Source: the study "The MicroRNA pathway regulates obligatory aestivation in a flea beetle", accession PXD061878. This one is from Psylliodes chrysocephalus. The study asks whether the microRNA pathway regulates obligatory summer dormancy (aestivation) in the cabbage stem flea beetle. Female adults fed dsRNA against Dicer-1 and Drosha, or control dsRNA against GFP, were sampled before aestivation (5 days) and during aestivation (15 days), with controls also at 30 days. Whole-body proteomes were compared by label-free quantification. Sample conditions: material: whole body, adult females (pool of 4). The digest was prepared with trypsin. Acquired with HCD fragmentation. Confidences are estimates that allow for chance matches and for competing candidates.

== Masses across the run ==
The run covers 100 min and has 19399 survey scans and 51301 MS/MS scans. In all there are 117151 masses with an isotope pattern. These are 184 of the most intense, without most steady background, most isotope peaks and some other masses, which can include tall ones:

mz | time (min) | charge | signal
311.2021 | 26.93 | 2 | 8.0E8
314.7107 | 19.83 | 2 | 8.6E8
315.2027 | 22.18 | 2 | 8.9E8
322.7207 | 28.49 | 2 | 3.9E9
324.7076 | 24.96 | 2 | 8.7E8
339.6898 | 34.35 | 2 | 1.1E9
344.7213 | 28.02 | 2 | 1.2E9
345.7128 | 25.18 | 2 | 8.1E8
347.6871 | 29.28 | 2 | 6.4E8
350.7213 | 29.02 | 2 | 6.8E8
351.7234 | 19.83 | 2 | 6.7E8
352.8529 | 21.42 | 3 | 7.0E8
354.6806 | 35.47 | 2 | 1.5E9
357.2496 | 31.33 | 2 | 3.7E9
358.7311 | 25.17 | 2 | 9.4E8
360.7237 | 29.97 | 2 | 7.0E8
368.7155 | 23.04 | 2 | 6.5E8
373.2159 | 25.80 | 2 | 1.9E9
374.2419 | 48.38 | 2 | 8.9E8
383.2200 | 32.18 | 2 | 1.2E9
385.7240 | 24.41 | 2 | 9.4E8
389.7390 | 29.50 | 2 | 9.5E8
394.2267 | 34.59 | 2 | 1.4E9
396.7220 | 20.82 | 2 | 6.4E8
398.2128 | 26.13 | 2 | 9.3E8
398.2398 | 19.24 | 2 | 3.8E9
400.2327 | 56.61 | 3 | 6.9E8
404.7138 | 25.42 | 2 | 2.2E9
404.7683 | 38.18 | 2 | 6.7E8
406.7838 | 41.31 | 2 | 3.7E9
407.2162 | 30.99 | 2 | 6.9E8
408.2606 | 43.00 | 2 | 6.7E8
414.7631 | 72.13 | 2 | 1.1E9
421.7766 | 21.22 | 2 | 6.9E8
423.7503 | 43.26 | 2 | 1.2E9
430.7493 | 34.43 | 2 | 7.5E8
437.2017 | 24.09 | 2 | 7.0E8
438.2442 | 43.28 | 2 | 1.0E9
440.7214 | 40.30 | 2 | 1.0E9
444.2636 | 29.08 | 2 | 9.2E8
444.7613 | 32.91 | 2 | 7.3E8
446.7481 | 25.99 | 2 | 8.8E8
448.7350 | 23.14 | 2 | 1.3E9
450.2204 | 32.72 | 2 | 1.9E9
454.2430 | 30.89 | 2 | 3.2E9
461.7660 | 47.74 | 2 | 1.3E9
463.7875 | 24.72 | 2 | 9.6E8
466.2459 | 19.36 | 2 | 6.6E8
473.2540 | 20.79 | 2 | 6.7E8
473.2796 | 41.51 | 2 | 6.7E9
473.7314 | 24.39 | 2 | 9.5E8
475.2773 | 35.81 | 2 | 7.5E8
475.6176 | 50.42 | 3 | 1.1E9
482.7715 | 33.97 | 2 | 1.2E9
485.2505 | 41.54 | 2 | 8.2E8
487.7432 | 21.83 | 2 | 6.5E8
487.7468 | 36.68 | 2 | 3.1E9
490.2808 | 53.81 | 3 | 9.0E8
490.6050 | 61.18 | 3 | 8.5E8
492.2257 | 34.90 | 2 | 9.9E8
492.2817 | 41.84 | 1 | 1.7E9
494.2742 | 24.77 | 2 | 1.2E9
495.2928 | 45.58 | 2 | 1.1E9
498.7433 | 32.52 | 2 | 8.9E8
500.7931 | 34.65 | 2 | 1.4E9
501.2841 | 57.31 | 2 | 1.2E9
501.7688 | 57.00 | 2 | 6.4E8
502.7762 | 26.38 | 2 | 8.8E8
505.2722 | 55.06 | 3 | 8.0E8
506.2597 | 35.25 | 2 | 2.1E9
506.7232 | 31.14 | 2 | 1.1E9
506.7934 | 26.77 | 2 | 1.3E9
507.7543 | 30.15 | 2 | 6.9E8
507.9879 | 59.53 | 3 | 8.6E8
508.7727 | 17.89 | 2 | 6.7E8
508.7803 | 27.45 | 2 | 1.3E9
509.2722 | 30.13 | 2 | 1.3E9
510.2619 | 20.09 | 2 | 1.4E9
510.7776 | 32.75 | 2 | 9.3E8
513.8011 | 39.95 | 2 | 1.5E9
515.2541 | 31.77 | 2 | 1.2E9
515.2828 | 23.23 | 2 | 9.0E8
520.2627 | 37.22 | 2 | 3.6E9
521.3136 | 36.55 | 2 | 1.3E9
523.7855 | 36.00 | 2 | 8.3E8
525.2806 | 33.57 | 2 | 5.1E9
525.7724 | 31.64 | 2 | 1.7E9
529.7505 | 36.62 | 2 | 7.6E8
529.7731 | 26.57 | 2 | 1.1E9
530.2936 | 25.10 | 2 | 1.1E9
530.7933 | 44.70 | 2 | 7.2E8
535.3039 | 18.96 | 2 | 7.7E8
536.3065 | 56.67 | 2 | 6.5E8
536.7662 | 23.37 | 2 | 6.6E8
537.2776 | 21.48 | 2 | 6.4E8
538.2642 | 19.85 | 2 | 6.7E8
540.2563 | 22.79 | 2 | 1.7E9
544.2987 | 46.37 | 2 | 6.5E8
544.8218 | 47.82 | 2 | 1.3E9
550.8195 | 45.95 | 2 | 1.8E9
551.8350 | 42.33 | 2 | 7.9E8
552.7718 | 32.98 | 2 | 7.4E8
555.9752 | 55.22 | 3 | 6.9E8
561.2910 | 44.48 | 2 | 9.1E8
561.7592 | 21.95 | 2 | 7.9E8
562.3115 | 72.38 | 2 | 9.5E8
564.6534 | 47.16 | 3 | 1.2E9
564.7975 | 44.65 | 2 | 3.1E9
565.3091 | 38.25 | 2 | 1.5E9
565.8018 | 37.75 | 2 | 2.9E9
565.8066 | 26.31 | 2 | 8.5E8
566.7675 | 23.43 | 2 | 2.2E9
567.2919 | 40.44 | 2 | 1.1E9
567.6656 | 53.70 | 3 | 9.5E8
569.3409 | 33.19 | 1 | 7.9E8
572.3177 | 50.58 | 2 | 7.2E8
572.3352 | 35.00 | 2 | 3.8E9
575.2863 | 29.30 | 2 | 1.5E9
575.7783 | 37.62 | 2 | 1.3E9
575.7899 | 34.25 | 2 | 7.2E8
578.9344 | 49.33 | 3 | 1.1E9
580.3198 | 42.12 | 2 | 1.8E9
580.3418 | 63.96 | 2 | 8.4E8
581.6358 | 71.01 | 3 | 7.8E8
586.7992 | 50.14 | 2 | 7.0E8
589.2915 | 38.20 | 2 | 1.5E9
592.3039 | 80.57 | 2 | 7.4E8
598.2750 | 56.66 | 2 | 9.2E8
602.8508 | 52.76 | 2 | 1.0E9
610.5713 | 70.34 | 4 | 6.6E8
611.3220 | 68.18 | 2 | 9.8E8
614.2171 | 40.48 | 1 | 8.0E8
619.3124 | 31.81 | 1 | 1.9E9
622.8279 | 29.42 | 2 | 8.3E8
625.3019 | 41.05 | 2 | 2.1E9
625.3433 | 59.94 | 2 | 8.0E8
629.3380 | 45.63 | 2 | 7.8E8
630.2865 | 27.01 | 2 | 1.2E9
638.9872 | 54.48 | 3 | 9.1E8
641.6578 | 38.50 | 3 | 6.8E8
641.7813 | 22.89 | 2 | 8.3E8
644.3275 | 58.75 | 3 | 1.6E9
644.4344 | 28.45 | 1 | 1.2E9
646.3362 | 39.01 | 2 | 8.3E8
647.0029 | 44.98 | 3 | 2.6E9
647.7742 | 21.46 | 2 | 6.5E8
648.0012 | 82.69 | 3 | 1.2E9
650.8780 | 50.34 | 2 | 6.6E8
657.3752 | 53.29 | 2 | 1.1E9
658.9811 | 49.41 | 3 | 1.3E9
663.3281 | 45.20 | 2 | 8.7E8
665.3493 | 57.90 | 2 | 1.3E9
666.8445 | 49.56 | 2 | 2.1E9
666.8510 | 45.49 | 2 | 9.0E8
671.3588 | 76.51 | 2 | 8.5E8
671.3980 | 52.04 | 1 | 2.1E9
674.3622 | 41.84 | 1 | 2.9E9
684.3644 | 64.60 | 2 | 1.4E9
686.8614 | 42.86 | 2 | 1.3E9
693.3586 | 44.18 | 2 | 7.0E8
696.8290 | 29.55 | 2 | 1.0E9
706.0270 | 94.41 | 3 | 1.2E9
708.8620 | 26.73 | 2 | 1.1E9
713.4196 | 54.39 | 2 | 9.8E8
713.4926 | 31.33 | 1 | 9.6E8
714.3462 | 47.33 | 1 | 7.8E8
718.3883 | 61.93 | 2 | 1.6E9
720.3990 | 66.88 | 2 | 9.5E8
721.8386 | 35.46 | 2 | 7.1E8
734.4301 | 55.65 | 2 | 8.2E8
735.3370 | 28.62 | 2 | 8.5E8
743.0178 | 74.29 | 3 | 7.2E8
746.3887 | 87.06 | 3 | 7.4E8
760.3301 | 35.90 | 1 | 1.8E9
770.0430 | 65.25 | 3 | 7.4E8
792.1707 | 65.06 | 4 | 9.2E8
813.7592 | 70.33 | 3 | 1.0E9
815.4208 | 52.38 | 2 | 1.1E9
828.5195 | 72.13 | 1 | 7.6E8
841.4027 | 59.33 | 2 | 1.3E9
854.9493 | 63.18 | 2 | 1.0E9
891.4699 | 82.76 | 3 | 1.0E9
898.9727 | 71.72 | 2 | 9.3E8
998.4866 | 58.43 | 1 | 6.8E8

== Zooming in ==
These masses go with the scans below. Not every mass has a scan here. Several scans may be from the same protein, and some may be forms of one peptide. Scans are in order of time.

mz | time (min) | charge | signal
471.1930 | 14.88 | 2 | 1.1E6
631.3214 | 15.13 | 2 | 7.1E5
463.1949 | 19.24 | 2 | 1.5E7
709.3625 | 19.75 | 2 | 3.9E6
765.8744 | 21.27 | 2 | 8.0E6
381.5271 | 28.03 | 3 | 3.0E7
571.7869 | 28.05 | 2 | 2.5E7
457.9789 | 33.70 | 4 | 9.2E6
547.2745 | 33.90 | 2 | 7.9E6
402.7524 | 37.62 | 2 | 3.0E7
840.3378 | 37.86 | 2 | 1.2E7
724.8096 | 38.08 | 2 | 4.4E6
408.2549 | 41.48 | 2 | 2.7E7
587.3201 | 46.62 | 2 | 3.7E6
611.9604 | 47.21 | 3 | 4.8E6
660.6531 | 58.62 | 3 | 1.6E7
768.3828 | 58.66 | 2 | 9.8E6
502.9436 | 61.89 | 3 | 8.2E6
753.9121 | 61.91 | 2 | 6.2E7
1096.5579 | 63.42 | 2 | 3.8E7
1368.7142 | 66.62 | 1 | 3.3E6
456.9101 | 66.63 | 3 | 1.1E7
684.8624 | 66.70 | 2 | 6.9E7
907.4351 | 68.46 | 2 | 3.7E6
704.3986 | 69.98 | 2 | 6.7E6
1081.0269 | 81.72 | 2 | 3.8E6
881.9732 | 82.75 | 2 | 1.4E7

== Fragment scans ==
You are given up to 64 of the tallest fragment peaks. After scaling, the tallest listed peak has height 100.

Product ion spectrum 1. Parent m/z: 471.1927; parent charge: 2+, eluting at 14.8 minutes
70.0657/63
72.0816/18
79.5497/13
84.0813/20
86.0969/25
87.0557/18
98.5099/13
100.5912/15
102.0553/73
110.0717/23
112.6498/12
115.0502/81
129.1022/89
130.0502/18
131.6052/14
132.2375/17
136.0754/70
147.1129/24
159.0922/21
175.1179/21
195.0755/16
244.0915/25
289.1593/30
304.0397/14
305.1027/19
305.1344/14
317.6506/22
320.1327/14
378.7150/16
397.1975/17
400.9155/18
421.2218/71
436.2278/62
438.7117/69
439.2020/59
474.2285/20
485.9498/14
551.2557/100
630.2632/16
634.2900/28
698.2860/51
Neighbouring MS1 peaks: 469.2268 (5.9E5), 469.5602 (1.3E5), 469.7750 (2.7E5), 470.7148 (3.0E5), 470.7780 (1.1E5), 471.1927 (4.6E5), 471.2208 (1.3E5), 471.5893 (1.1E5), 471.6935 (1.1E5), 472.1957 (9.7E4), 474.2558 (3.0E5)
Annotated peaks: 175.1179: y1 +R | 289.1593: y2 +N | 436.2278: y3 +F | 551.2557: y4 +D | 698.2860: y5 +M[Oxidation] | 115.0502: b2 +GG | 244.0915: b3 +E | 634.2900: y5-CH4SO | 87.0557: a2 | 102.0553: imm(E)
What it could be:
1. GGEM[Oxidation]DFNR (prob. 99%)

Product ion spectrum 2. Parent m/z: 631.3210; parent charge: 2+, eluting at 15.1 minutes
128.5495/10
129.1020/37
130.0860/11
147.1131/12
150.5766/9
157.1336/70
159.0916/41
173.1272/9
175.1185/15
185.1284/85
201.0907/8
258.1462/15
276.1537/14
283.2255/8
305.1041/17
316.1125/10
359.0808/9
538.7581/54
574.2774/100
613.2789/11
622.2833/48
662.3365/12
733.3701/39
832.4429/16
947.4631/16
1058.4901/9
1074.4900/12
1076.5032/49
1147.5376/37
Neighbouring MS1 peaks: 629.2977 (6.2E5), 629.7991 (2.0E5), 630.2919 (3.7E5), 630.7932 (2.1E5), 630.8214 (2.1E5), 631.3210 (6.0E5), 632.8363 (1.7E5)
Annotated peaks: 147.1131: y1 +K | 276.1537: y2 +E | 662.3365: y5 +KEE | 733.3701: y6 +A | 832.4429: y7 +V | 947.4631: y8 +D | 1076.5032: y9 +E | 538.7581: y9++ | 1147.5376: y10 +A | 574.2774: y10++ | 185.1284: b2 +IA | 129.1020: y1-H2O | 130.0860: y1-NH3 | 258.1462: y2-H2O | 1058.4901: y9-H2O | 157.1336: a2 | 316.1125: int. AED
What it could be:
1. IAEDVAKEEEK at M+1 (prob. 99%)

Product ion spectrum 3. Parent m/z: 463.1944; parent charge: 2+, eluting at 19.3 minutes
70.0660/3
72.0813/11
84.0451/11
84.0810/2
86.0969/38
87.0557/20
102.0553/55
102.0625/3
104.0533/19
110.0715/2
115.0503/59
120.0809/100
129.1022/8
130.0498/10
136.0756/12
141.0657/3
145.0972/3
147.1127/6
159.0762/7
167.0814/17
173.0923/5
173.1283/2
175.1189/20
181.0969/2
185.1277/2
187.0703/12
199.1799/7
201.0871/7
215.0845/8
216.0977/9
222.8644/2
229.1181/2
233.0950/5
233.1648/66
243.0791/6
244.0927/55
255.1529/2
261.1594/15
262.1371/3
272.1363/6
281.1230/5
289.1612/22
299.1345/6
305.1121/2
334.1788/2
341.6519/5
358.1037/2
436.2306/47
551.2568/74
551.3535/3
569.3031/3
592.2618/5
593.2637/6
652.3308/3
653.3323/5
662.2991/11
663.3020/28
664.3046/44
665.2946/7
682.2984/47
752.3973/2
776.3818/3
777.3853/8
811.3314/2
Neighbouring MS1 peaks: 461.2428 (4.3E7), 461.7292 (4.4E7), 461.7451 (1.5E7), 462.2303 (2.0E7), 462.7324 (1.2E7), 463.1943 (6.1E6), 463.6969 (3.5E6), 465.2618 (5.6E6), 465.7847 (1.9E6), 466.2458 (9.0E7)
Compared with scan 1, this peptide measures about 16.00 Da lighter. The peaks in common include scan 1's b2, b3, y1, y2, y3 and y4. Moved by the same mass: that scan's y5 to 682.2984.
Annotated peaks: 175.1189: y1 +R | 289.1612: y2 +N | 436.2306: y3 +F | 551.2568: y4 +D | 682.2984: y5 +M | 341.6519: y5++ | 115.0503: b2 +GG | 244.0927: b3 +E | 272.1363: y2-NH3 | 87.0557: a2 | 216.0977: a3 | 159.0762: int. GE-CO | 187.0703: int. GE | 84.0451: imm(E-H2O) | 102.0553: imm(E) | 104.0533: imm(M) | 120.0809: imm(F)
What it could be:
1. GGEMDFNR (prob. 99%)

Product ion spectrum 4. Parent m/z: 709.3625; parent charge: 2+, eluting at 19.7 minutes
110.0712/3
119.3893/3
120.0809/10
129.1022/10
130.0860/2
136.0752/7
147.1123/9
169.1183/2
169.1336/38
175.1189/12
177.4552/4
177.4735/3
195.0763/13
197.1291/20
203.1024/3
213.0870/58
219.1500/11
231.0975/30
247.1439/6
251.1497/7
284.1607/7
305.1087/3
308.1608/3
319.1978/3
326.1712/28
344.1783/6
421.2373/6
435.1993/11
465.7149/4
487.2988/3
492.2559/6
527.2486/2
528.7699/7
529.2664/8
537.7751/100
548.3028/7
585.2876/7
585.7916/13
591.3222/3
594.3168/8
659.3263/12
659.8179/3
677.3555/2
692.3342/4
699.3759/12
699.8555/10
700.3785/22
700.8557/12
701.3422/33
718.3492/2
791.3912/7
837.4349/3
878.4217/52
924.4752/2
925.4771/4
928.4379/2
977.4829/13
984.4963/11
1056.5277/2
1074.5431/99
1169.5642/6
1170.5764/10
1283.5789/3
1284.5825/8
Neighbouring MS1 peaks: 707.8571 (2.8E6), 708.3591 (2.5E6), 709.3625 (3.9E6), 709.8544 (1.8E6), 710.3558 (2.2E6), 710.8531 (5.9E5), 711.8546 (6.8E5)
Annotated peaks: 147.1123: y1 +K | 319.1978: y3 +TA | 548.3028: y5 +TQ | 791.3912: y7 +NE | 878.4217: y8 +S | 977.4829: y9 +V | 1074.5431: y10 +P | 537.7751: y10++ | 594.3168: y11++ +I | 231.0975: b2 +ET | 344.1783: b3 +I | 129.1022: y1-H2O | 130.0860: y1-NH3 | 1056.5277: y10-H2O | 528.7699: y10-H2O++ | 529.2664: y10-NH3++ | 213.0870: b2-H2O | 326.1712: b3-H2O | 203.1024: a2 | 700.8557: prec-NH3++ | 169.1336: int. PV-CO | 197.1291: int. PV | 284.1607: int. PVS | 527.2486: int. PVSNE
What it could be:
1. ETIPVSNETQTAK (prob. 99%)

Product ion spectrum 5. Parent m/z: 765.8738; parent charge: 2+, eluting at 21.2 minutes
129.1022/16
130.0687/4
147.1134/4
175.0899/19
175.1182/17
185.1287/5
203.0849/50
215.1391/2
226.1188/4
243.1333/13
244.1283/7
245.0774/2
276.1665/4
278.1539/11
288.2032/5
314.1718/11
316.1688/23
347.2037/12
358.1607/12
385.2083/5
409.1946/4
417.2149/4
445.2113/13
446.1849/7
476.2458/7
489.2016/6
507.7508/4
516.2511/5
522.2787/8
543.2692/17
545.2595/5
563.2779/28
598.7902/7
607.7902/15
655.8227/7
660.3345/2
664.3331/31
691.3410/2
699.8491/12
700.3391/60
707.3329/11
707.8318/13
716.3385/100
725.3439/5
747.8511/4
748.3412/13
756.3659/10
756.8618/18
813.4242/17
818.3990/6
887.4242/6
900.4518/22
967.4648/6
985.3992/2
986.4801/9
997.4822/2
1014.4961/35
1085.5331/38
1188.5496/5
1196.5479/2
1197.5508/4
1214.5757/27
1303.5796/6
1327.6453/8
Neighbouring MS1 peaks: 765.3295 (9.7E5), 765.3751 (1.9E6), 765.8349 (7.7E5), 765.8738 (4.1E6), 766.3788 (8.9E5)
Annotated peaks: 175.1182: y1 +R | 276.1665: y2 +T | 347.2037: y3 +A | 476.2458: y4 +E | 563.2779: y5 +S | 700.3391: y6 +H | 813.4242: y7 +I | 900.4518: y8 +S | 1014.4961: y9 +N | 507.7508: y9++ | 1085.5331: y10 +A | 543.2692: y10++ | 1214.5757: y11 +E | 607.7902: y11++ | 664.3331: y12++ +L | 699.8491: y13++ +A | 203.0849: b2 +MA | 316.1688: b3 +L | 445.2113: b4 +E | 516.2511: b5 +A | 967.4648: b9 | 1197.5508: y11-NH3 | 598.7902: y11-H2O++ | 655.8227: y12-NH3++ | 691.3410: y13-NH3++ | 175.0899: a2 | 417.2149: a4 | 756.3659: prec-H2O++ | 756.8618: prec-NH3++ | 185.1287: int. AL | 215.1391: int. LE-CO | 243.1333: int. LE | 314.1718: int. ALE | 385.2083: int. ALEA
What it could be:
1. MALEANSIHSEATR at M+1 (prob. 99%)

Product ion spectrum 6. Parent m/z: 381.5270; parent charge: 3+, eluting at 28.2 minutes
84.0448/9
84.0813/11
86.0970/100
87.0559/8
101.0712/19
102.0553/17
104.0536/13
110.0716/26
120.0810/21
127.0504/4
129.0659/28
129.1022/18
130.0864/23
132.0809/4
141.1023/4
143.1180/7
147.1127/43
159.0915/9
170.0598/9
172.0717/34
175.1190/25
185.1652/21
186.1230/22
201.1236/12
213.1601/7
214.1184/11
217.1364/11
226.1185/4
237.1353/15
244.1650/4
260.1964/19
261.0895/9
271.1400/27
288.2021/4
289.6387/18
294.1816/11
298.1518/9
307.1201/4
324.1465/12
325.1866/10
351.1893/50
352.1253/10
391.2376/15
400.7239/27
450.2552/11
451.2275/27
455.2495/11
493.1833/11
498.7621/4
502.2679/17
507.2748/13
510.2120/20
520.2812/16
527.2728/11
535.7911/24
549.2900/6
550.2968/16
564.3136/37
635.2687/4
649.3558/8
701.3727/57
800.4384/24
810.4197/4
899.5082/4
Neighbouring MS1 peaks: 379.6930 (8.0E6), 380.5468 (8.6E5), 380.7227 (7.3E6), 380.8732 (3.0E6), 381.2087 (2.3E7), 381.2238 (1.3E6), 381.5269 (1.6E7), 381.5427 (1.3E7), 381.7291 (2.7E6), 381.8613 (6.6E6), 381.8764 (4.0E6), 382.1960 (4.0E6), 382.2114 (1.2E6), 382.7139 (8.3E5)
Annotated peaks: 147.1127: y1 +K | 260.1964: y2 +I | 391.2376: y3 +M | 520.2812: y4 +E | 324.1465: b2 +WH | 510.2120: b4 +EG | 129.1022: y1-H2O | 130.0864: y1-NH3 | 502.2679: y4-H2O | 84.0448: imm(E-H2O) | 84.0813: imm(K-NH3) | 86.0970: imm(L/I) | 102.0553: imm(E) | 104.0536: imm(M) | 110.0716: imm(H) | 159.0915: imm(W)
What it could be:
1. WHEGIEMIK (prob. 99%)
Likely co-fragmented peptide: AGNVVHLFER (3+), giving 129.0659: b2 | 175.1190: y1 | 451.2275: y3 | 564.3136: y4 | 701.3727: y5 | 800.4384: y6 | 899.5082: y7

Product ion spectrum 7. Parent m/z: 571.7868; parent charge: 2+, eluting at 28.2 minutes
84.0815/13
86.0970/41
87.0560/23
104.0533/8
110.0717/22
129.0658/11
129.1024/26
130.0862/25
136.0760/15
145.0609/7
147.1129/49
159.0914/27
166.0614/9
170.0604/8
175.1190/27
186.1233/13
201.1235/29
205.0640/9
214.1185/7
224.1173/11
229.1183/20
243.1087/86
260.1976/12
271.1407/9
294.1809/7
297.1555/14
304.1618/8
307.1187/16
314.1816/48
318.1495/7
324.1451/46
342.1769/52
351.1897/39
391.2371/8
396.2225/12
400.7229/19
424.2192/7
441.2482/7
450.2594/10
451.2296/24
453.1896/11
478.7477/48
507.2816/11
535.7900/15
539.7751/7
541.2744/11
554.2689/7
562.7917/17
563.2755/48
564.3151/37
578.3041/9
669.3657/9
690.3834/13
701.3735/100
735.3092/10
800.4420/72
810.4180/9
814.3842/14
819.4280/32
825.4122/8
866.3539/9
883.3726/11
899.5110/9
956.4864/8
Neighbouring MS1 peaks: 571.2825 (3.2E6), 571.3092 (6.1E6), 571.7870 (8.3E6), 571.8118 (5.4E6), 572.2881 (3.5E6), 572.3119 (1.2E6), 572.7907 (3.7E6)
Same neutral mass as scan 6, at another charge and at about the same time. Recurring here: that scan's b2, y1, y2 and y3.
Annotated peaks: 147.1129: y1 +K | 260.1976: y2 +I | 391.2371: y3 +M | 690.3834: y6 +GIE | 819.4280: y7 +E | 956.4864: y8 +H | 478.7477: y8++ | 324.1451: b2 +WH | 453.1896: b3 +E | 883.3726: b7 | 129.1024: y1-H2O | 130.0862: y1-NH3 | 563.2755: prec-NH3++ | 84.0815: imm(K-NH3) | 86.0970: imm(L/I) | 104.0533: imm(M) | 110.0717: imm(H) | 159.0914: imm(W)
What it could be:
1. WHEGIEMIK (prob. 99%)
Likely co-fragmented peptide: AGNVVHLFER (2+), giving 129.0658: b2 | 175.1190: y1 | 243.1087: b3 | 304.1618: y2 | 342.1769: b4 | 441.2482: b5 | 451.2296: y3 | 564.3151: y4 | 578.3041: b6 | 701.3735: y5 | 800.4420: y6 | 899.5110: y7

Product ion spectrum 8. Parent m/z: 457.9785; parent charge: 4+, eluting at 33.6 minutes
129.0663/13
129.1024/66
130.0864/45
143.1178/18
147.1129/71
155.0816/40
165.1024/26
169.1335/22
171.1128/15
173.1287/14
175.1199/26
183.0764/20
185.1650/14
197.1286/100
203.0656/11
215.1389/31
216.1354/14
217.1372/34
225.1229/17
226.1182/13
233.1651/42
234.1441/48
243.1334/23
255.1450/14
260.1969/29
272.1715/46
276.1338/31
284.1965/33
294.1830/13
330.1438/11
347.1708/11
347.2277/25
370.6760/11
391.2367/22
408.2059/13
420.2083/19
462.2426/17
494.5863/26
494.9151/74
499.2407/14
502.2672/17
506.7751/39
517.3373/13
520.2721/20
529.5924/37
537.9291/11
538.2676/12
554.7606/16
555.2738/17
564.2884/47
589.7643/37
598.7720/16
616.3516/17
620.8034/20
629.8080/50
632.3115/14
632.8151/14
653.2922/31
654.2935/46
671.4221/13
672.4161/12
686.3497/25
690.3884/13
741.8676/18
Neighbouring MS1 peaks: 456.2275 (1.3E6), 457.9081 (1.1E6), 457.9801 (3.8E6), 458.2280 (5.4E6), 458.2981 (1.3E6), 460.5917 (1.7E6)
Against scan 6, the neutral mass is about 686.33 Da heavier. The peaks in common include that scan's y1, y2, y3 and y4.
Annotated peaks: 147.1129: y1 +K | 260.1969: y2 +I | 391.2367: y3 +M | 520.2721: y4 +E | 690.3884: y6 +GI | 462.2426: y11+++ | 529.5924: y13+++ +SD | 243.1334: b2 +EL | 598.7720: b10++ | 129.1024: y1-H2O | 130.0864: y1-NH3 | 502.2672: y4-H2O | 741.8676: y12-NH3++ | 225.1229: b2-H2O | 589.7643: b10-H2O++ | 215.1389: a2
What it could be:
1. ELSDNKWHEGIEMIK (prob. 99%)

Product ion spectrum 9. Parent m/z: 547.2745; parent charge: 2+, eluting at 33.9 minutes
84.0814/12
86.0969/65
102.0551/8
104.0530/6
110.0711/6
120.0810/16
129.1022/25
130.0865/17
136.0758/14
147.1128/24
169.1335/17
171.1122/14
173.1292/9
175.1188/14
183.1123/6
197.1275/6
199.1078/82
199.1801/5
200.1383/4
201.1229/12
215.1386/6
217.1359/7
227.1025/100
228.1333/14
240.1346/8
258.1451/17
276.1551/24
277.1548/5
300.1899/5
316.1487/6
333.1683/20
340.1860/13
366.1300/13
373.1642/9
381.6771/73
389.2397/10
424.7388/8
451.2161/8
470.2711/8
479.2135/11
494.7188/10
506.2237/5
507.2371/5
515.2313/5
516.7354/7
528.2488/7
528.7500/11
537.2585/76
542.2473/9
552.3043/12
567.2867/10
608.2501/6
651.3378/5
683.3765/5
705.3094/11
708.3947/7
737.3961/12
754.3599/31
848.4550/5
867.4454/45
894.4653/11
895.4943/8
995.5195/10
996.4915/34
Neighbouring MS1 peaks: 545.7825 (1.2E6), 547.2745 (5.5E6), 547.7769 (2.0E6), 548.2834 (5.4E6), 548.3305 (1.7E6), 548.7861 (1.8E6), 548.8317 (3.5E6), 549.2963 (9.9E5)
Annotated peaks: 147.1128: y1 +K | 276.1551: y2 +E | 389.2397: y3 +I | 552.3043: y4 +Y | 754.3599: y6 +SD | 867.4454: y7 +I | 996.4915: y8 +E | 227.1025: b2 +PE | 340.1860: b3 +I | 542.2473: b5 +SD | 705.3094: b6 +Y | 129.1022: y1-H2O | 130.0865: y1-NH3 | 258.1451: y2-H2O | 199.1078: a2 | 173.1292: int. IS-CO | 183.1123: int. IS-H2O | 201.1229: int. IS | 277.1548: int. YI | 316.1487: int. ISD | 366.1300: int. SDY | 479.2135: int. ISDY | 84.0814: imm(K-NH3) | 86.0969: imm(L/I) | 102.0551: imm(E) | 136.0758: imm(Y)
What it could be:
1. PEISDYIEK (prob. 99%)

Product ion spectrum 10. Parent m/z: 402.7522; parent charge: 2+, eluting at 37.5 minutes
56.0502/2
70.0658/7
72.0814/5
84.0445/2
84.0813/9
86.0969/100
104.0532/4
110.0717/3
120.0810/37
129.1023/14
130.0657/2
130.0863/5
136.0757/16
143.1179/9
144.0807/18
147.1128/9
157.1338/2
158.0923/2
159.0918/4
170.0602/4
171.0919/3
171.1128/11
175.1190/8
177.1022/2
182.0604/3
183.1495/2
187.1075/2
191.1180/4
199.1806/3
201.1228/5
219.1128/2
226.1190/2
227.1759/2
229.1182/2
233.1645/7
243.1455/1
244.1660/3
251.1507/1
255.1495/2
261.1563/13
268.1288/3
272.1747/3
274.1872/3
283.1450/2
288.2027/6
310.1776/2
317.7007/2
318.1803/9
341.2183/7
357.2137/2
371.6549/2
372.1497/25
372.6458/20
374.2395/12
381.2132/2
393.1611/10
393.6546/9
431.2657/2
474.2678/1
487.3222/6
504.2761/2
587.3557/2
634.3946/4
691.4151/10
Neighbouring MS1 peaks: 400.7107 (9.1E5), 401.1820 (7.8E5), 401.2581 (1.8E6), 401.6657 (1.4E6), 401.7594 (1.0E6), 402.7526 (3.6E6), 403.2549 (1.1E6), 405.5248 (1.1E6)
Annotated peaks: 147.1128: y1 +K | 261.1563: y2 +N | 374.2395: y3 +L | 487.3222: y4 +I | 244.1660: y4++ | 634.3946: y5 +F | 317.7007: y5++ | 691.4151: y6 +G | 171.1128: b2 +LG | 318.1803: b3 +F | 431.2657: b4 +I | 129.1023: y1-H2O | 130.0863: y1-NH3 | 243.1455: y2-H2O | 357.2137: y3-NH3 | 143.1179: a2 | 199.1806: int. IL-CO | 227.1759: int. IL | 341.2183: int. ILN | 84.0813: imm(K-NH3) | 86.0969: imm(L/I) | 120.0810: imm(F)
What it could be:
1. LGFILNK (prob. 99%)

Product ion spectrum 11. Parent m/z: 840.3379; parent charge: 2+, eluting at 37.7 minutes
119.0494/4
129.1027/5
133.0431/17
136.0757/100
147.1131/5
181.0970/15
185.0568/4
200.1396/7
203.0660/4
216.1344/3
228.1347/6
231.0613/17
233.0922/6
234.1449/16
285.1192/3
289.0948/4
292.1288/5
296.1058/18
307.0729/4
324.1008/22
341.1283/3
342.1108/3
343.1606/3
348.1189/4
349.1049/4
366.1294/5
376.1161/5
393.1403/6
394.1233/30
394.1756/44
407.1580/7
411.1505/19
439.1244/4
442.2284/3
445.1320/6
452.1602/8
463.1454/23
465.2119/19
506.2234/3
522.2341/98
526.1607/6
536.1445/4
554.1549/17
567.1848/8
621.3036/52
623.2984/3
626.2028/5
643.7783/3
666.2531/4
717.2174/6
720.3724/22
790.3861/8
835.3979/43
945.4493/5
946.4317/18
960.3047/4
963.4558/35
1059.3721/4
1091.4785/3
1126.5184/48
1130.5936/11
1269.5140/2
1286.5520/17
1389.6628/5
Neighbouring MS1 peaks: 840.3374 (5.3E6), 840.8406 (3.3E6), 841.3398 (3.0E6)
Annotated peaks: 147.1131: y1 +K | 234.1449: y2 +S | 394.1756: y3 +C[Carbamidomethyl] | 465.2119: y4 +A | 522.2341: y5 +G | 621.3036: y6 +V | 720.3724: y7 +V | 835.3979: y8 +D | 963.4558: y9 +Q | 1126.5184: y10 +Y | 1286.5520: y11 +C[Carbamidomethyl] | 643.7783: y11++ | 231.0613: b2 +DD | 394.1233: b3 +Y | 554.1549: b4 +C[Carbamidomethyl] | 717.2174: b5 +Y | 960.3047: b7 +QD | 1059.3721: b8 +V | 129.1027: y1-H2O | 216.1344: y2-H2O | 945.4493: y9-H2O | 946.4317: y9-NH3 | 1269.5140: y11-NH3 | 376.1161: b3-H2O | 536.1445: b4-H2O | 203.0660: a2 | 366.1294: a3 | 526.1607: a4 | 228.1347: int. VGA | 289.0948: int. GAC[Carbamidomethyl] | 292.1288: int. YQ | 296.1058: int. YC[Carbamidomethyl]-CO | 324.1008: int. YC[Carbamidomethyl] | 343.1606: int. QDV | 407.1580: int. YQD | 442.2284: int. QDVV | 452.1602: int. C[Carbamidomethyl]YQ | 506.2234: int. YQDV | 567.1848: int. C[Carbamidomethyl]YQD | 133.0431: imm(C(cam)) | 136.0757: imm(Y)
What it could be:
1. DDYC[Carbamidomethyl]YQDVVGAC[Carbamidomethyl]SK (prob. 99%)

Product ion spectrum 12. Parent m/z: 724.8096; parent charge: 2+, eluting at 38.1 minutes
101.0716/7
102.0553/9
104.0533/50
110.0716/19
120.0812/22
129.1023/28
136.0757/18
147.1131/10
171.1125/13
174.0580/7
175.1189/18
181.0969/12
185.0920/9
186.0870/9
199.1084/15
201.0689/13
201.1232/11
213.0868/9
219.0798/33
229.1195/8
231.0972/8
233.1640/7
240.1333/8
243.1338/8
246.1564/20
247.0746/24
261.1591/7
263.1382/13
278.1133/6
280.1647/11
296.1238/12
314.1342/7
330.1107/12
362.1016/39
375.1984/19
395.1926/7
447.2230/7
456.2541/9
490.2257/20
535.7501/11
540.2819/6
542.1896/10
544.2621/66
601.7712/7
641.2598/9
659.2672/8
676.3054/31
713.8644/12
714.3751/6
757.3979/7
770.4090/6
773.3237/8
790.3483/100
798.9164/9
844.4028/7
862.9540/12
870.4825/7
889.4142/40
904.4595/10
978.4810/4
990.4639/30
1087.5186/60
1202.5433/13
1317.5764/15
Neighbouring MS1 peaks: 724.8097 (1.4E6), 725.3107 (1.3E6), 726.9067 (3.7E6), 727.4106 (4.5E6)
Annotated peaks: 175.1189: y1 +R | 246.1564: y2 +A | 375.1984: y3 +E | 490.2257: y4 +D | 676.3054: y5 +W | 790.3483: y6 +N | 889.4142: y7 +V | 990.4639: y8 +T | 1087.5186: y9 +P | 544.2621: y9++ | 1202.5433: y10 +D | 601.7712: y10++ | 1317.5764: y11 +D | 247.0746: b2 +MD | 362.1016: b3 +D | 659.2672: b6 +PTV | 535.7501: y9-NH3++ | 542.1896: b5-H2O | 641.2598: b6-H2O | 219.0798: a2 | 171.1125: int. PT-CO | 181.0969: int. PT-H2O | 185.0920: int. DP-CO | 199.1084: int. PT | 201.1232: int. TV | 213.0868: int. DP | 296.1238: int. DPT-H2O | 314.1342: int. DPT | 102.0553: imm(E) | 104.0533: imm(M)
What it could be:
1. MDDPTVNWDEAR (prob. 99%)

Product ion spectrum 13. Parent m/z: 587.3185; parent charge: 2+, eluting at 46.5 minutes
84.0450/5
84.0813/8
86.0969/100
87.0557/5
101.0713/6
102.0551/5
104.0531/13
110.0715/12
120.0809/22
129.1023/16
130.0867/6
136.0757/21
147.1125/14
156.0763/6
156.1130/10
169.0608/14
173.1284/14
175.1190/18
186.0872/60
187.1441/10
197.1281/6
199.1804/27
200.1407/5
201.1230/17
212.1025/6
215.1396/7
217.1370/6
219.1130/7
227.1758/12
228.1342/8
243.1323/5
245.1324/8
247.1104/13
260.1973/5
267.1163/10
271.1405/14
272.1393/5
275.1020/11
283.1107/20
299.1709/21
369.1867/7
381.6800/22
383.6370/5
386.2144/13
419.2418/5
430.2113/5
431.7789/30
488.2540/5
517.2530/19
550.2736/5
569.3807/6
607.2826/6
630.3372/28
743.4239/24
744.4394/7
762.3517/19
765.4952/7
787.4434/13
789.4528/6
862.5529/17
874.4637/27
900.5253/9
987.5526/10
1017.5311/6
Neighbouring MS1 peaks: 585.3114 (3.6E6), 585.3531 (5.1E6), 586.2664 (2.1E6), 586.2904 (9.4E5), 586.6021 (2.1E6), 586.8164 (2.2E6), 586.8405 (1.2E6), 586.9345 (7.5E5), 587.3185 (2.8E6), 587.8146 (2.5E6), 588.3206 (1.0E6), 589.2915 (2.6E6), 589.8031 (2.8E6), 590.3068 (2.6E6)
Annotated peaks: 175.1190: y1 +R | 386.2144: y3 +PN | 517.2530: y4 +M | 630.3372: y5 +I | 743.4239: y6 +L | 874.4637: y7 +M | 987.5526: y8 +I | 186.0872: b2 +GQ | 299.1709: b3 +I | 430.2113: b4 +M | 369.1867: y3-NH3 | 169.0608: b2-NH3 | 199.1804: int. LI-CO | 212.1025: int. PN | 217.1370: int. IM-CO | 227.1758: int. LI | 245.1324: int. IM | 84.0450: imm(Q-NH3) | 86.0969: imm(L/I) | 87.0557: imm(N) | 101.0713: imm(Q) | 104.0531: imm(M)
What it could be:
1. GQIMLIMPNR at M+1 (prob. 99%)

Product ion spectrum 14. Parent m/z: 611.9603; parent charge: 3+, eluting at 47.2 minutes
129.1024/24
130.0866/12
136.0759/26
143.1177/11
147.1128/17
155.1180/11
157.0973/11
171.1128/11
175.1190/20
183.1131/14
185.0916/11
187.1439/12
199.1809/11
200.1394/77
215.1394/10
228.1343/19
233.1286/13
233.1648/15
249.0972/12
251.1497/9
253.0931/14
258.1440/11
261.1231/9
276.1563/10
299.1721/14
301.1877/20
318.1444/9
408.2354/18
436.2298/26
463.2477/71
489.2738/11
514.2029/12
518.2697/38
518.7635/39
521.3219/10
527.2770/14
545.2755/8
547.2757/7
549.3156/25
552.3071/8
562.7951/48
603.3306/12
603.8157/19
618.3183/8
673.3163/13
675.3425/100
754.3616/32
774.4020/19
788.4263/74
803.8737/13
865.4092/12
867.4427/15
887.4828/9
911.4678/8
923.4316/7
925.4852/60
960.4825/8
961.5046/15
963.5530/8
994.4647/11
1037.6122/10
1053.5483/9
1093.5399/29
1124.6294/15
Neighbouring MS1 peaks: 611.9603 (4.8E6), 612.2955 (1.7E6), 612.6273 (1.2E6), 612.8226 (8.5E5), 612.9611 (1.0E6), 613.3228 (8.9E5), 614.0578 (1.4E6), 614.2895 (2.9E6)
Relative to scan 9, this peptide measures about 740.32 Da heavier. The peaks in common include that scan's y1, y2, y4, y6 and y7.
Annotated peaks: 147.1128: y1 +K | 276.1563: y2 +E | 552.3071: y4 +YI | 754.3616: y6 +SD | 867.4427: y7 +I | 1093.5399: y9 +PE | 547.2757: y9++ | 673.3163: y11++ +HD | 803.8737: y13++ +NF | 228.1343: b2 +NI | 129.1024: y1-H2O | 130.0866: y1-NH3 | 258.1440: y2-H2O | 200.1394: a2 | 514.2029: int. NFHD | 136.0759: imm(Y)
What it could be:
1. NINFHDPEISDYIEK (prob. 99%)

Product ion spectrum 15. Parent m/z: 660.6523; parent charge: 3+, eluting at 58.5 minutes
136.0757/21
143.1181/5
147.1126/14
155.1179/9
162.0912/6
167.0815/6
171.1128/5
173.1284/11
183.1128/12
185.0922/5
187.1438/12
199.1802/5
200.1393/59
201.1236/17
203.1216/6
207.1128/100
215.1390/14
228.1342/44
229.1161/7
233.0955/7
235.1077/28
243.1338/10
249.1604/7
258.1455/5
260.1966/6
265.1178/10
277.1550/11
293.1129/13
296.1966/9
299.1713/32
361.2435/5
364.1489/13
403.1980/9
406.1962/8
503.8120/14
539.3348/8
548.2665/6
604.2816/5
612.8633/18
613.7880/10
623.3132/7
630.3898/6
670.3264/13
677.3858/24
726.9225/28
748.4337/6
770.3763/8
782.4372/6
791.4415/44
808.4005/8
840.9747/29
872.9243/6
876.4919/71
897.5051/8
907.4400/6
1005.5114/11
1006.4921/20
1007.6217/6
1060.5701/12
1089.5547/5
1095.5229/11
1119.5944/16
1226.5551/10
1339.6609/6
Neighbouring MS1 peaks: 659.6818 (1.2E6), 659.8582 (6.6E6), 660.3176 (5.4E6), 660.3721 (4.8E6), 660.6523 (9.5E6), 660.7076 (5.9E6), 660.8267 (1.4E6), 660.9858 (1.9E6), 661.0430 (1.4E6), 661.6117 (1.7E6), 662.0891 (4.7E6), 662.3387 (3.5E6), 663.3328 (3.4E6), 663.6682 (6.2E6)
Annotated peaks: 147.1126: y1 +K | 623.3132: y5 | 770.3763: y6 +F | 907.4400: y7 +H | 1095.5229: y9 +ST | 548.2665: y9++ | 1226.5551: y10 +M | 613.7880: y10++ | 1339.6609: y11 +L | 670.3264: y11++ | 808.4005: y13++ +YL | 872.9243: y14++ +E | 235.1077: b2 +SF | 364.1489: b3 +E | 258.1455: y2-NH3 | 207.1128: a2 | 406.1962: int. EYL | 136.0757: imm(Y)
What it could be:
1. SFEYLLMSTHFANYQK at M+1 (prob. 99%)

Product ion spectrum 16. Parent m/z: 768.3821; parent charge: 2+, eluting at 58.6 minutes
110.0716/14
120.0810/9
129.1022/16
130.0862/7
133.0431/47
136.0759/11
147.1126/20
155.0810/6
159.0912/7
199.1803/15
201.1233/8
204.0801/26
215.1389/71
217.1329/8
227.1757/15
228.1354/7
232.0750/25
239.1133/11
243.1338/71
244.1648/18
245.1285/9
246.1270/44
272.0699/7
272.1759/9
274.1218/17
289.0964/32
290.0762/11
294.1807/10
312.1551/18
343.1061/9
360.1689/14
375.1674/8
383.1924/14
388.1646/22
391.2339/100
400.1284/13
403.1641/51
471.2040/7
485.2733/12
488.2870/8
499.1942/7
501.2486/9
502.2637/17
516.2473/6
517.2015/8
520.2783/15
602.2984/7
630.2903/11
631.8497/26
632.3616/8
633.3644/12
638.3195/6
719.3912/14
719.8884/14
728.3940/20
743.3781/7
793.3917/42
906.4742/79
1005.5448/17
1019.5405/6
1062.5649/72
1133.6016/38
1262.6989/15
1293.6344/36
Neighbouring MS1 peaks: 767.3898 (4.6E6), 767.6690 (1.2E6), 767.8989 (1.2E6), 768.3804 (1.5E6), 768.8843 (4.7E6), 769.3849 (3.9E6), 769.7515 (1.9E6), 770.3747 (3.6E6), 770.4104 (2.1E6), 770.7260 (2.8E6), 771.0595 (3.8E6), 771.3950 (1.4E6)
Annotated peaks: 147.1126: y1 +K | 294.1807: y2 +F | 391.2339: y3 +P | 520.2783: y4 +E | 633.3644: y5 +L | 793.3917: y6 +C[Carbamidomethyl] | 906.4742: y7 +I | 1005.5448: y8 +V | 1062.5649: y9 +G | 1133.6016: y10 +A | 1293.6344: y11 +C[Carbamidomethyl] | 243.1338: b2 +IE | 403.1641: b3 +C[Carbamidomethyl] | 630.2903: b6 +AGV | 743.3781: b7 +I | 129.1022: y1-H2O | 130.0862: y1-NH3 | 502.2637: y4-H2O | 638.3195: y11-H2O++ | 215.1389: a2 | 375.1674: a3 | 602.2984: a6 | 204.0801: int. C[Carbamidomethyl]A-CO | 217.1329: int. PF-CO | 228.1354: int. AGV | 232.0750: int. C[Carbamidomethyl]A | 245.1285: int. PF | 246.1270: int. IC[Carbamidomethyl]-CO | 274.1218: int. IC[Carbamidomethyl] | 289.0964: int. C[Carbamidomethyl]AG | 388.1646: int. C[Carbamidomethyl]AGV | 516.2473: int. IC[Carbamidomethyl]LE | 120.0810: imm(F) | 133.0431: imm(C(cam))
What it could be:
1. IEC[Carbamidomethyl]AGVIC[Carbamidomethyl]LEPFK (prob. 99%)

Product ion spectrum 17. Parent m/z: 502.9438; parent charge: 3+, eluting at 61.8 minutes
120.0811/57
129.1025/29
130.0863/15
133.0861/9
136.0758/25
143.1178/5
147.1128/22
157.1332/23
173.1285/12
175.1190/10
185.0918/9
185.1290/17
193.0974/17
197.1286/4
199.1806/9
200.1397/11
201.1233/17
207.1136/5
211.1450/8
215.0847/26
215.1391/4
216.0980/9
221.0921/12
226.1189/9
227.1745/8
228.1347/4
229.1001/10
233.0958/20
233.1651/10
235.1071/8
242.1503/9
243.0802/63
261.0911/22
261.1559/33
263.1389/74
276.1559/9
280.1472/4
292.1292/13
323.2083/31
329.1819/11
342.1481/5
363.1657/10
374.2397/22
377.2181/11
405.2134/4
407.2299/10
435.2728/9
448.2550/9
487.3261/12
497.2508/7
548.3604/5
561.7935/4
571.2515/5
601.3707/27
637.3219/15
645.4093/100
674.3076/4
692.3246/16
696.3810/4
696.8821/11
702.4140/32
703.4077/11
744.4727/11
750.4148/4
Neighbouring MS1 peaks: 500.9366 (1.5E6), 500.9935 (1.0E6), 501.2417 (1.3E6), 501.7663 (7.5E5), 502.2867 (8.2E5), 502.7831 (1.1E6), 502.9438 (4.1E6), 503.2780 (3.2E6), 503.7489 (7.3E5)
Annotated peaks: 147.1128: y1 +K | 261.1559: y2 +N | 374.2397: y3 +L | 487.3261: y4 +L | 601.3707: y5 +N | 702.4140: y6 +T | 185.1290: b2 +LA | 242.1503: b3 +G | 405.2134: b4 +Y | 692.3246: b7 +ATD | 129.1025: y1-H2O | 130.0863: y1-NH3 | 157.1332: a2 | 377.2181: a4 | 292.1292: int. AGY | 329.1819: int. LTN | 363.1657: int. AGYA | 136.0758: imm(Y)
What it could be:
1. LAGYATDLTNLLNK (prob. 99%)

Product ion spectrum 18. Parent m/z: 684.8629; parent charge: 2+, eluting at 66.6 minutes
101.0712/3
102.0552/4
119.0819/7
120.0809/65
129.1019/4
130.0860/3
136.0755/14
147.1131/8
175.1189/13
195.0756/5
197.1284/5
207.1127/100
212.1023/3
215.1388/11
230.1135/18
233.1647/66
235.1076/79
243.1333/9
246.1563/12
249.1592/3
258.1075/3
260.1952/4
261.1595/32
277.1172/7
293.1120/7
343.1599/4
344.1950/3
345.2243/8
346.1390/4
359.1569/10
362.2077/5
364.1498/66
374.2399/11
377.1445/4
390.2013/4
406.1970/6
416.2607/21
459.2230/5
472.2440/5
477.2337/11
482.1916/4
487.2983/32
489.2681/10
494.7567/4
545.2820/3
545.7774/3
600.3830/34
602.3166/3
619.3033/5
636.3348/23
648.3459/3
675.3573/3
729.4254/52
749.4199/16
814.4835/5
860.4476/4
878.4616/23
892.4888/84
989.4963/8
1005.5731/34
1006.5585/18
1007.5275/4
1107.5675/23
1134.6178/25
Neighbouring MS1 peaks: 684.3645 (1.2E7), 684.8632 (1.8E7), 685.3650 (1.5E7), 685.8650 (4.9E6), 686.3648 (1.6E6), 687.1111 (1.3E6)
Annotated peaks: 175.1189: y1 +R | 246.1563: y2 +A | 345.2243: y3 +V | 416.2607: y4 +A | 487.2983: y5 +A | 600.3830: y6 +L | 729.4254: y7 +E | 892.4888: y8 +Y | 1005.5731: y9 +L | 1134.6178: y10 +E | 235.1076: b2 +SF | 364.1498: b3 +E | 477.2337: b4 +L | 346.1390: b3-H2O | 459.2230: b4-H2O | 207.1127: a2 | 215.1388: int. EL-CO | 243.1333: int. EL | 277.1172: int. FE | 293.1120: int. YE | 390.2013: int. FEL | 406.1970: int. ELY | 102.0552: imm(E) | 120.0809: imm(F) | 136.0755: imm(Y)
What it could be:
1. SFELYELAAVAR (prob. 99%)

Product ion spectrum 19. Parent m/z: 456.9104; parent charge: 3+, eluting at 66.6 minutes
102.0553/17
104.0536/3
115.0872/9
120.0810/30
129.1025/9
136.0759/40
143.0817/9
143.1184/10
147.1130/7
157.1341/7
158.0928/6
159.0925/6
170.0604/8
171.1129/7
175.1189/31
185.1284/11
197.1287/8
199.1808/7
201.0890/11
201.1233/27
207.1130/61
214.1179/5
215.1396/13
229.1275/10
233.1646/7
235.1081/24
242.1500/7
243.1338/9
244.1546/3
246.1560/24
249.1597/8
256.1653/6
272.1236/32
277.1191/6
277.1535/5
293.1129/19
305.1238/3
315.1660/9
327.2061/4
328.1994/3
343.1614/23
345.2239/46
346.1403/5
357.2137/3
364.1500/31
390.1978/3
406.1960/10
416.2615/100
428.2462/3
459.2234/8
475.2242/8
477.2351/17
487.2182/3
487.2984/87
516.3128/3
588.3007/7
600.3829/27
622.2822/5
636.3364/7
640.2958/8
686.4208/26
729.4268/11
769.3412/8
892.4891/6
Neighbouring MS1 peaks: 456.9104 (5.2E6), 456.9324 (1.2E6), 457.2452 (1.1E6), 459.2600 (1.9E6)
Same neutral mass as scan 18, in a different charge state and at about the same time. The peaks in common include that scan's y1, y2, y3, y4, y5, y6, y7 and y8.
Annotated peaks: 175.1189: y1 +R | 246.1560: y2 +A | 345.2239: y3 +V | 416.2615: y4 +A | 487.2984: y5 +A | 244.1546: y5++ | 600.3829: y6 +L | 729.4268: y7 +E | 892.4891: y8 +Y | 235.1081: b2 +SF | 364.1500: b3 +E | 477.2351: b4 +L | 640.2958: b5 +Y | 769.3412: b6 +E | 158.0928: y1-NH3 | 229.1275: y2-NH3 | 328.1994: y3-NH3 | 346.1403: b3-H2O | 459.2234: b4-H2O | 622.2822: b5-H2O | 207.1130: a2 | 115.0872: int. AA-CO | 143.0817: int. AA | 143.1184: int. AV-CO | 157.1341: int. LA-CO | 171.1129: int. AV | 185.1284: int. LA | 215.1396: int. EL-CO | 242.1500: int. AAV | 243.1338: int. EL | 249.1597: int. LY-CO | 256.1653: int. LAA | 277.1191: int. FE | 277.1535: int. LY | 293.1129: int. YE | 406.1960: int. ELY | 102.0553: imm(E) | 120.0810: imm(F) | 136.0759: imm(Y)
What it could be:
1. SFELYELAAVAR (prob. 99%)

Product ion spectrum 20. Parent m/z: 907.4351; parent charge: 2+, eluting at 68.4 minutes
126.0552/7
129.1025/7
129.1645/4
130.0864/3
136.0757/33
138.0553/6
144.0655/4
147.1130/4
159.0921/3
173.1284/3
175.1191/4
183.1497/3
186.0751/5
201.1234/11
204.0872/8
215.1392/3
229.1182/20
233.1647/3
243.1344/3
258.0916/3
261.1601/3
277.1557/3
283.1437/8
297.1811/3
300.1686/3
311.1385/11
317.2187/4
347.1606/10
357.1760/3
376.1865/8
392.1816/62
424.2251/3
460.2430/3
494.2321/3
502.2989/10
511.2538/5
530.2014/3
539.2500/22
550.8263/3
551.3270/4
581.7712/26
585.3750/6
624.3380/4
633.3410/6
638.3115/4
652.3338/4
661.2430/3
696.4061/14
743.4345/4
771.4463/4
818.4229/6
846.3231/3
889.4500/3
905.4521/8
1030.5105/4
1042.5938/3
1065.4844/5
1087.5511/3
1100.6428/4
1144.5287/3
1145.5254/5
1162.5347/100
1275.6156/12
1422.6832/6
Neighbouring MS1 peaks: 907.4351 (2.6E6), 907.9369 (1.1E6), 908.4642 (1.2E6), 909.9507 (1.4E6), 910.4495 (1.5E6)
Annotated peaks: 147.1130: y1 +K | 317.2187: y3 +GL | 502.2989: y5 +GQ | 633.3410: y6 +M | 818.4229: y8 +GQ | 905.4521: y9 +S | 1065.4844: y10 +C[Carbamidomethyl] | 1162.5347: y11 +P | 581.7712: y11++ | 1275.6156: y12 +L | 638.3115: y12++ | 1422.6832: y13 +F | 229.1182: b2 +DL | 392.1816: b3 +Y | 539.2500: b4 +F | 652.3338: b5 +L | 129.1025: y1-H2O | 130.0864: y1-NH3 | 1144.5287: y11-H2O | 201.1234: a2 | 511.2538: a4 | 624.3380: a5 | 233.1647: int. FL-CO | 258.0916: int. PC[Carbamidomethyl] | 261.1601: int. FL | 277.1557: int. LY | 283.1437: int. YF-CO | 311.1385: int. YF | 424.2251: int. LYF | 530.2014: int. PC[Carbamidomethyl]SGQ | 661.2430: int. PC[Carbamidomethyl]SGQM | 136.0757: imm(Y)
What it could be:
1. DLYFLPC[Carbamidomethyl]SGQMGQGLK (prob. 99%)

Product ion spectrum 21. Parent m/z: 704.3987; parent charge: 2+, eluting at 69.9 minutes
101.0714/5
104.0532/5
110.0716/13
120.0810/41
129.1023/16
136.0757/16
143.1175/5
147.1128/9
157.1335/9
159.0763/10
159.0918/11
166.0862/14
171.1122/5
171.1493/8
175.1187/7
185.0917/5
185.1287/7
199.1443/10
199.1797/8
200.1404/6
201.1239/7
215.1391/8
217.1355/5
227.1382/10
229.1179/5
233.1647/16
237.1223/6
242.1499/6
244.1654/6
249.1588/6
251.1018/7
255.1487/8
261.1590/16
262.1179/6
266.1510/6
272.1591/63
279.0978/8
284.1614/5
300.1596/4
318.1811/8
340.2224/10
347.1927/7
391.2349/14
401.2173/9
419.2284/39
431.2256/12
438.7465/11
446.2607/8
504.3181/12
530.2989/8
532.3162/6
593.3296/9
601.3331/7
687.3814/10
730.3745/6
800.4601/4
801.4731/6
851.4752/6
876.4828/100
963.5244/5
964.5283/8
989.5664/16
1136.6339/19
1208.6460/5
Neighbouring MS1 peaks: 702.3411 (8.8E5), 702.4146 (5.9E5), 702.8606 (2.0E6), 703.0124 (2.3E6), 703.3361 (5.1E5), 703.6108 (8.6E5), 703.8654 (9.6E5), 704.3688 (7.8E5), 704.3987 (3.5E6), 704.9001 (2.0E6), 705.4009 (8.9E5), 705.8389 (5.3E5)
Annotated peaks: 147.1128: y1 +K | 347.1927: y3 +AE | 446.2607: y4 +V | 593.3296: y5 +F | 876.4828: y8 +PSV | 438.7465: y8++ | 989.5664: y9 +I | 1136.6339: y10 +F | 159.0763: b2 +TG | 272.1591: b3 +I | 419.2284: b4 +F | 532.3162: b5 +I | 129.1023: y1-H2O | 401.2173: b4-H2O | 244.1654: a3 | 391.2349: a4 | 504.3181: a5 | 143.1175: int. GI-CO | 171.1122: int. GI | 185.0917: int. PS | 233.1647: int. IF-CO | 261.1590: int. IF | 266.1510: int. PSV-H2O | 284.1614: int. PSV | 318.1811: int. GIF | 431.2256: int. PSVF | 530.2989: int. PSVFV | 601.3331: int. PSVFVA | 120.0810: imm(F)
What it could be:
1. TGIFIPSVFVAEK (prob. 99%)

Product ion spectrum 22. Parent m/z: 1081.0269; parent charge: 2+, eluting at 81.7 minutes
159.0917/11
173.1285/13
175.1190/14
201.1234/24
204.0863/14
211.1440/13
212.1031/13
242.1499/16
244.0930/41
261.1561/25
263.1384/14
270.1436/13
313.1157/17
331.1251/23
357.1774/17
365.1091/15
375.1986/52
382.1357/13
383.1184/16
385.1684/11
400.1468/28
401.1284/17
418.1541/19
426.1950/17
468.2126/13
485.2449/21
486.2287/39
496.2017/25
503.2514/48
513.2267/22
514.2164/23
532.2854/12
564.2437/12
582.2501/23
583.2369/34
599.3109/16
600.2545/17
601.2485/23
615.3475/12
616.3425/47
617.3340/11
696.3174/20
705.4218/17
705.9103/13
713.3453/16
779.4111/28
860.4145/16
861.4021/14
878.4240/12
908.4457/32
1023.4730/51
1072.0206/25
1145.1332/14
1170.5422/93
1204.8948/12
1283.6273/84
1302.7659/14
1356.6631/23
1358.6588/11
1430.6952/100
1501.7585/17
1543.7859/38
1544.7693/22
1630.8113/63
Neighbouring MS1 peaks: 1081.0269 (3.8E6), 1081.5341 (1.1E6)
Annotated peaks: 261.1561: y2 +NK | 375.1986: y3 +N | 616.3425: y5 +LQ | 779.4111: y6 +Y | 908.4457: y7 +E | 1023.4730: y8 +D | 1170.5422: y9 +F | 1283.6273: y10 +L | 1430.6952: y11 +F | 1543.7859: y12 +L | 1630.8113: y13 +S | 244.0930: b2 +QD | 331.1251: b3 +S | 418.1541: b4 +S | 878.4240: b8 | 485.2449: y4-H2O | 486.2287: y4-NH3 | 599.3109: y5-NH3 | 313.1157: b3-H2O | 400.1468: b4-H2O | 401.1284: b4-NH3 | 513.2267: b5-H2O | 514.2164: b5-NH3 | 601.2485: b6-NH3 | 713.3453: b7-H2O | 860.4145: b8-H2O | 861.4021: b8-NH3 | 1072.0206: prec-H2O++ | 173.1285: int. SL-CO | 201.1234: int. SL | 242.1499: int. LQ
What it could be:
1. QDSSLSLFLFDEYLQNNK (prob. 99%)

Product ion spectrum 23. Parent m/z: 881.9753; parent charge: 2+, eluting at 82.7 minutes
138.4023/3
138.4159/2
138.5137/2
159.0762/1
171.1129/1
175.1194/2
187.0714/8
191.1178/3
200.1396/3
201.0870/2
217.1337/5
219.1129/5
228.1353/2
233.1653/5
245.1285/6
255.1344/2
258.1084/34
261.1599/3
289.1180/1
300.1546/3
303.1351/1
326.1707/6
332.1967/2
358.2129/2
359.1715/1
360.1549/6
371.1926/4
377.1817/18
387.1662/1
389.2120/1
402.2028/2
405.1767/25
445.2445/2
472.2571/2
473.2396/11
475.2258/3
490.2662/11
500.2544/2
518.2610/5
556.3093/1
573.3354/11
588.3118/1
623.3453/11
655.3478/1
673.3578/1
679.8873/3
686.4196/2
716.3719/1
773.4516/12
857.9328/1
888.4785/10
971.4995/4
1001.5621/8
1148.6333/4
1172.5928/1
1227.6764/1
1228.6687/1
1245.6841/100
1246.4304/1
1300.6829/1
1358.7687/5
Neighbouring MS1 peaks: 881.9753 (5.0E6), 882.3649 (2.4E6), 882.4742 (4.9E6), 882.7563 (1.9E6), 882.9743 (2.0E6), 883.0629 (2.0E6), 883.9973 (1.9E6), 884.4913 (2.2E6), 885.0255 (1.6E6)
Annotated peaks: 175.1194: y1 +R | 573.3354: y5 | 686.4196: y6 +L | 773.4516: y7 +S | 888.4785: y8 +D | 1001.5621: y9 +I | 1148.6333: y10 +F | 1245.6841: y11 +P | 623.3453: y11++ | 1358.7687: y12 +I | 679.8873: y12++ | 187.0714: b2 +GE | 258.1084: b3 +A | 405.1767: b4 +F | 518.2610: b5 +I | 556.3093: y5-NH3 | 1227.6764: y11-H2O | 387.1662: b4-H2O | 500.2544: b5-H2O | 1172.5928: b11-H2O | 159.0762: a2 | 377.1817: a4 | 490.2662: a5 | 191.1178: int. AF-CO | 201.0870: int. EA | 217.1337: int. PF-CO | 219.1129: int. AF | 233.1653: int. FI-CO | 245.1285: int. PF | 261.1599: int. FI | 332.1967: int. AFI | 358.2129: int. FIP | 473.2396: int. PFID | 673.3578: int. PFIDSL
What it could be:
1. GEAFIPFIDSLPSLTR (prob. 99%)

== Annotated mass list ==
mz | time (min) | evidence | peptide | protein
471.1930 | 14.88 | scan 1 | GGEM[Oxidation]DFNR | Ferritin (A0A9P0CJ53)
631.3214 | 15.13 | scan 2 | IAEDVAKEEEK at M+1 | Ferritin (A0A9P0CJ53)
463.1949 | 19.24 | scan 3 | GGEMDFNR | Ferritin (A0A9P0CJ53)
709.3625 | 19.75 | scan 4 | ETIPVSNETQTAK | F-actin-capping protein subunit alpha (A0A9P0CCM1)
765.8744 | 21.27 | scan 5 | MALEANSIHSEATR at M+1 | Ferritin (A0A9P0CJ53)
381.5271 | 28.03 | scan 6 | WHEGIEMIK | Ferritin (A0A9P0CJ53)
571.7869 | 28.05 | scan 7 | WHEGIEMIK | Ferritin (A0A9P0CJ53)
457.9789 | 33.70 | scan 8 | ELSDNKWHEGIEMIK | Ferritin (A0A9P0CJ53)
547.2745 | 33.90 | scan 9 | PEISDYIEK | Ferritin (A0A9P0CJ53)
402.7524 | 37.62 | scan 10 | LGFILNK | Tr-type G domain-containing protein (A0A9P0D2Z0)
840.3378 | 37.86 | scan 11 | DDYC[Carbamidomethyl]YQDVVGAC[Carbamidomethyl]SK | Ferritin (A0A9P0CJ53)
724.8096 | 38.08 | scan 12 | MDDPTVNWDEAR | Tr-type G domain-containing protein (A0A9P0D2Z0)
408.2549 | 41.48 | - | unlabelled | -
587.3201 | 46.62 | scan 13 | GQIMLIMPNR at M+1 | Tr-type G domain-containing protein (A0A9P0D2Z0)
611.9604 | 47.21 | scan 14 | NINFHDPEISDYIEK | Ferritin (A0A9P0CJ53)
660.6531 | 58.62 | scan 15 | SFEYLLMSTHFANYQK at M+1 | Ferritin (A0A9P0CJ53)
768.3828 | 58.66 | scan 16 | IEC[Carbamidomethyl]AGVIC[Carbamidomethyl]LEPFK | Tr-type G domain-containing protein (A0A9P0D2Z0)
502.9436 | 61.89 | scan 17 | LAGYATDLTNLLNK | Ferritin (A0A9P0CJ53)
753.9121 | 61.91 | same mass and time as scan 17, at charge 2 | LAGYATDLTNLLNK | Ferritin (A0A9P0CJ53)
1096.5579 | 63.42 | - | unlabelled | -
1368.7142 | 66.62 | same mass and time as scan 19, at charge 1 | SFELYELAAVAR | Ferritin (A0A9P0CJ53)
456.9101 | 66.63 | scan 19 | SFELYELAAVAR | Ferritin (A0A9P0CJ53)
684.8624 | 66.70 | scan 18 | SFELYELAAVAR | Ferritin (A0A9P0CJ53)
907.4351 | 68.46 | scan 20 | DLYFLPC[Carbamidomethyl]SGQMGQGLK | Tr-type G domain-containing protein (A0A9P0D2Z0)
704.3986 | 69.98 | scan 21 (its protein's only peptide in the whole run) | TGIFIPSVFVAEK | RING-type E3 ubiquitin transferase (A0A9P0D1G3) (rests on one peptide)
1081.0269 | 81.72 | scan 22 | QDSSLSLFLFDEYLQNNK | Ferritin (A0A9P0CJ53)
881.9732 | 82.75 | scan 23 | GEAFIPFIDSLPSLTR | Tr-type G domain-containing protein (A0A9P0D2Z0)

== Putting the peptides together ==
- Scans 1, 2, 3, 5, 6, 7, 8, 9, 11, 14, 15, 17, 18, 19 and 22: 12 peptides of Ferritin (PSYICH_LOCUS2826, A0A9P0CJ53). These scans cover residues 17-30, 67-82, 93-107, 113-131, 134-145, 153-166, 168-182 and 195-226 of its 228 residues.
- Scans 10, 12, 13, 16, 20 and 23: 6 peptides of Tr-type G domain-containing protein (PSYICH_LOCUS9726, A0A9P0D2Z0). These scans cover residues 316-327, 342-364, 377-392, 425-434 and 524-536 of its 631 residues.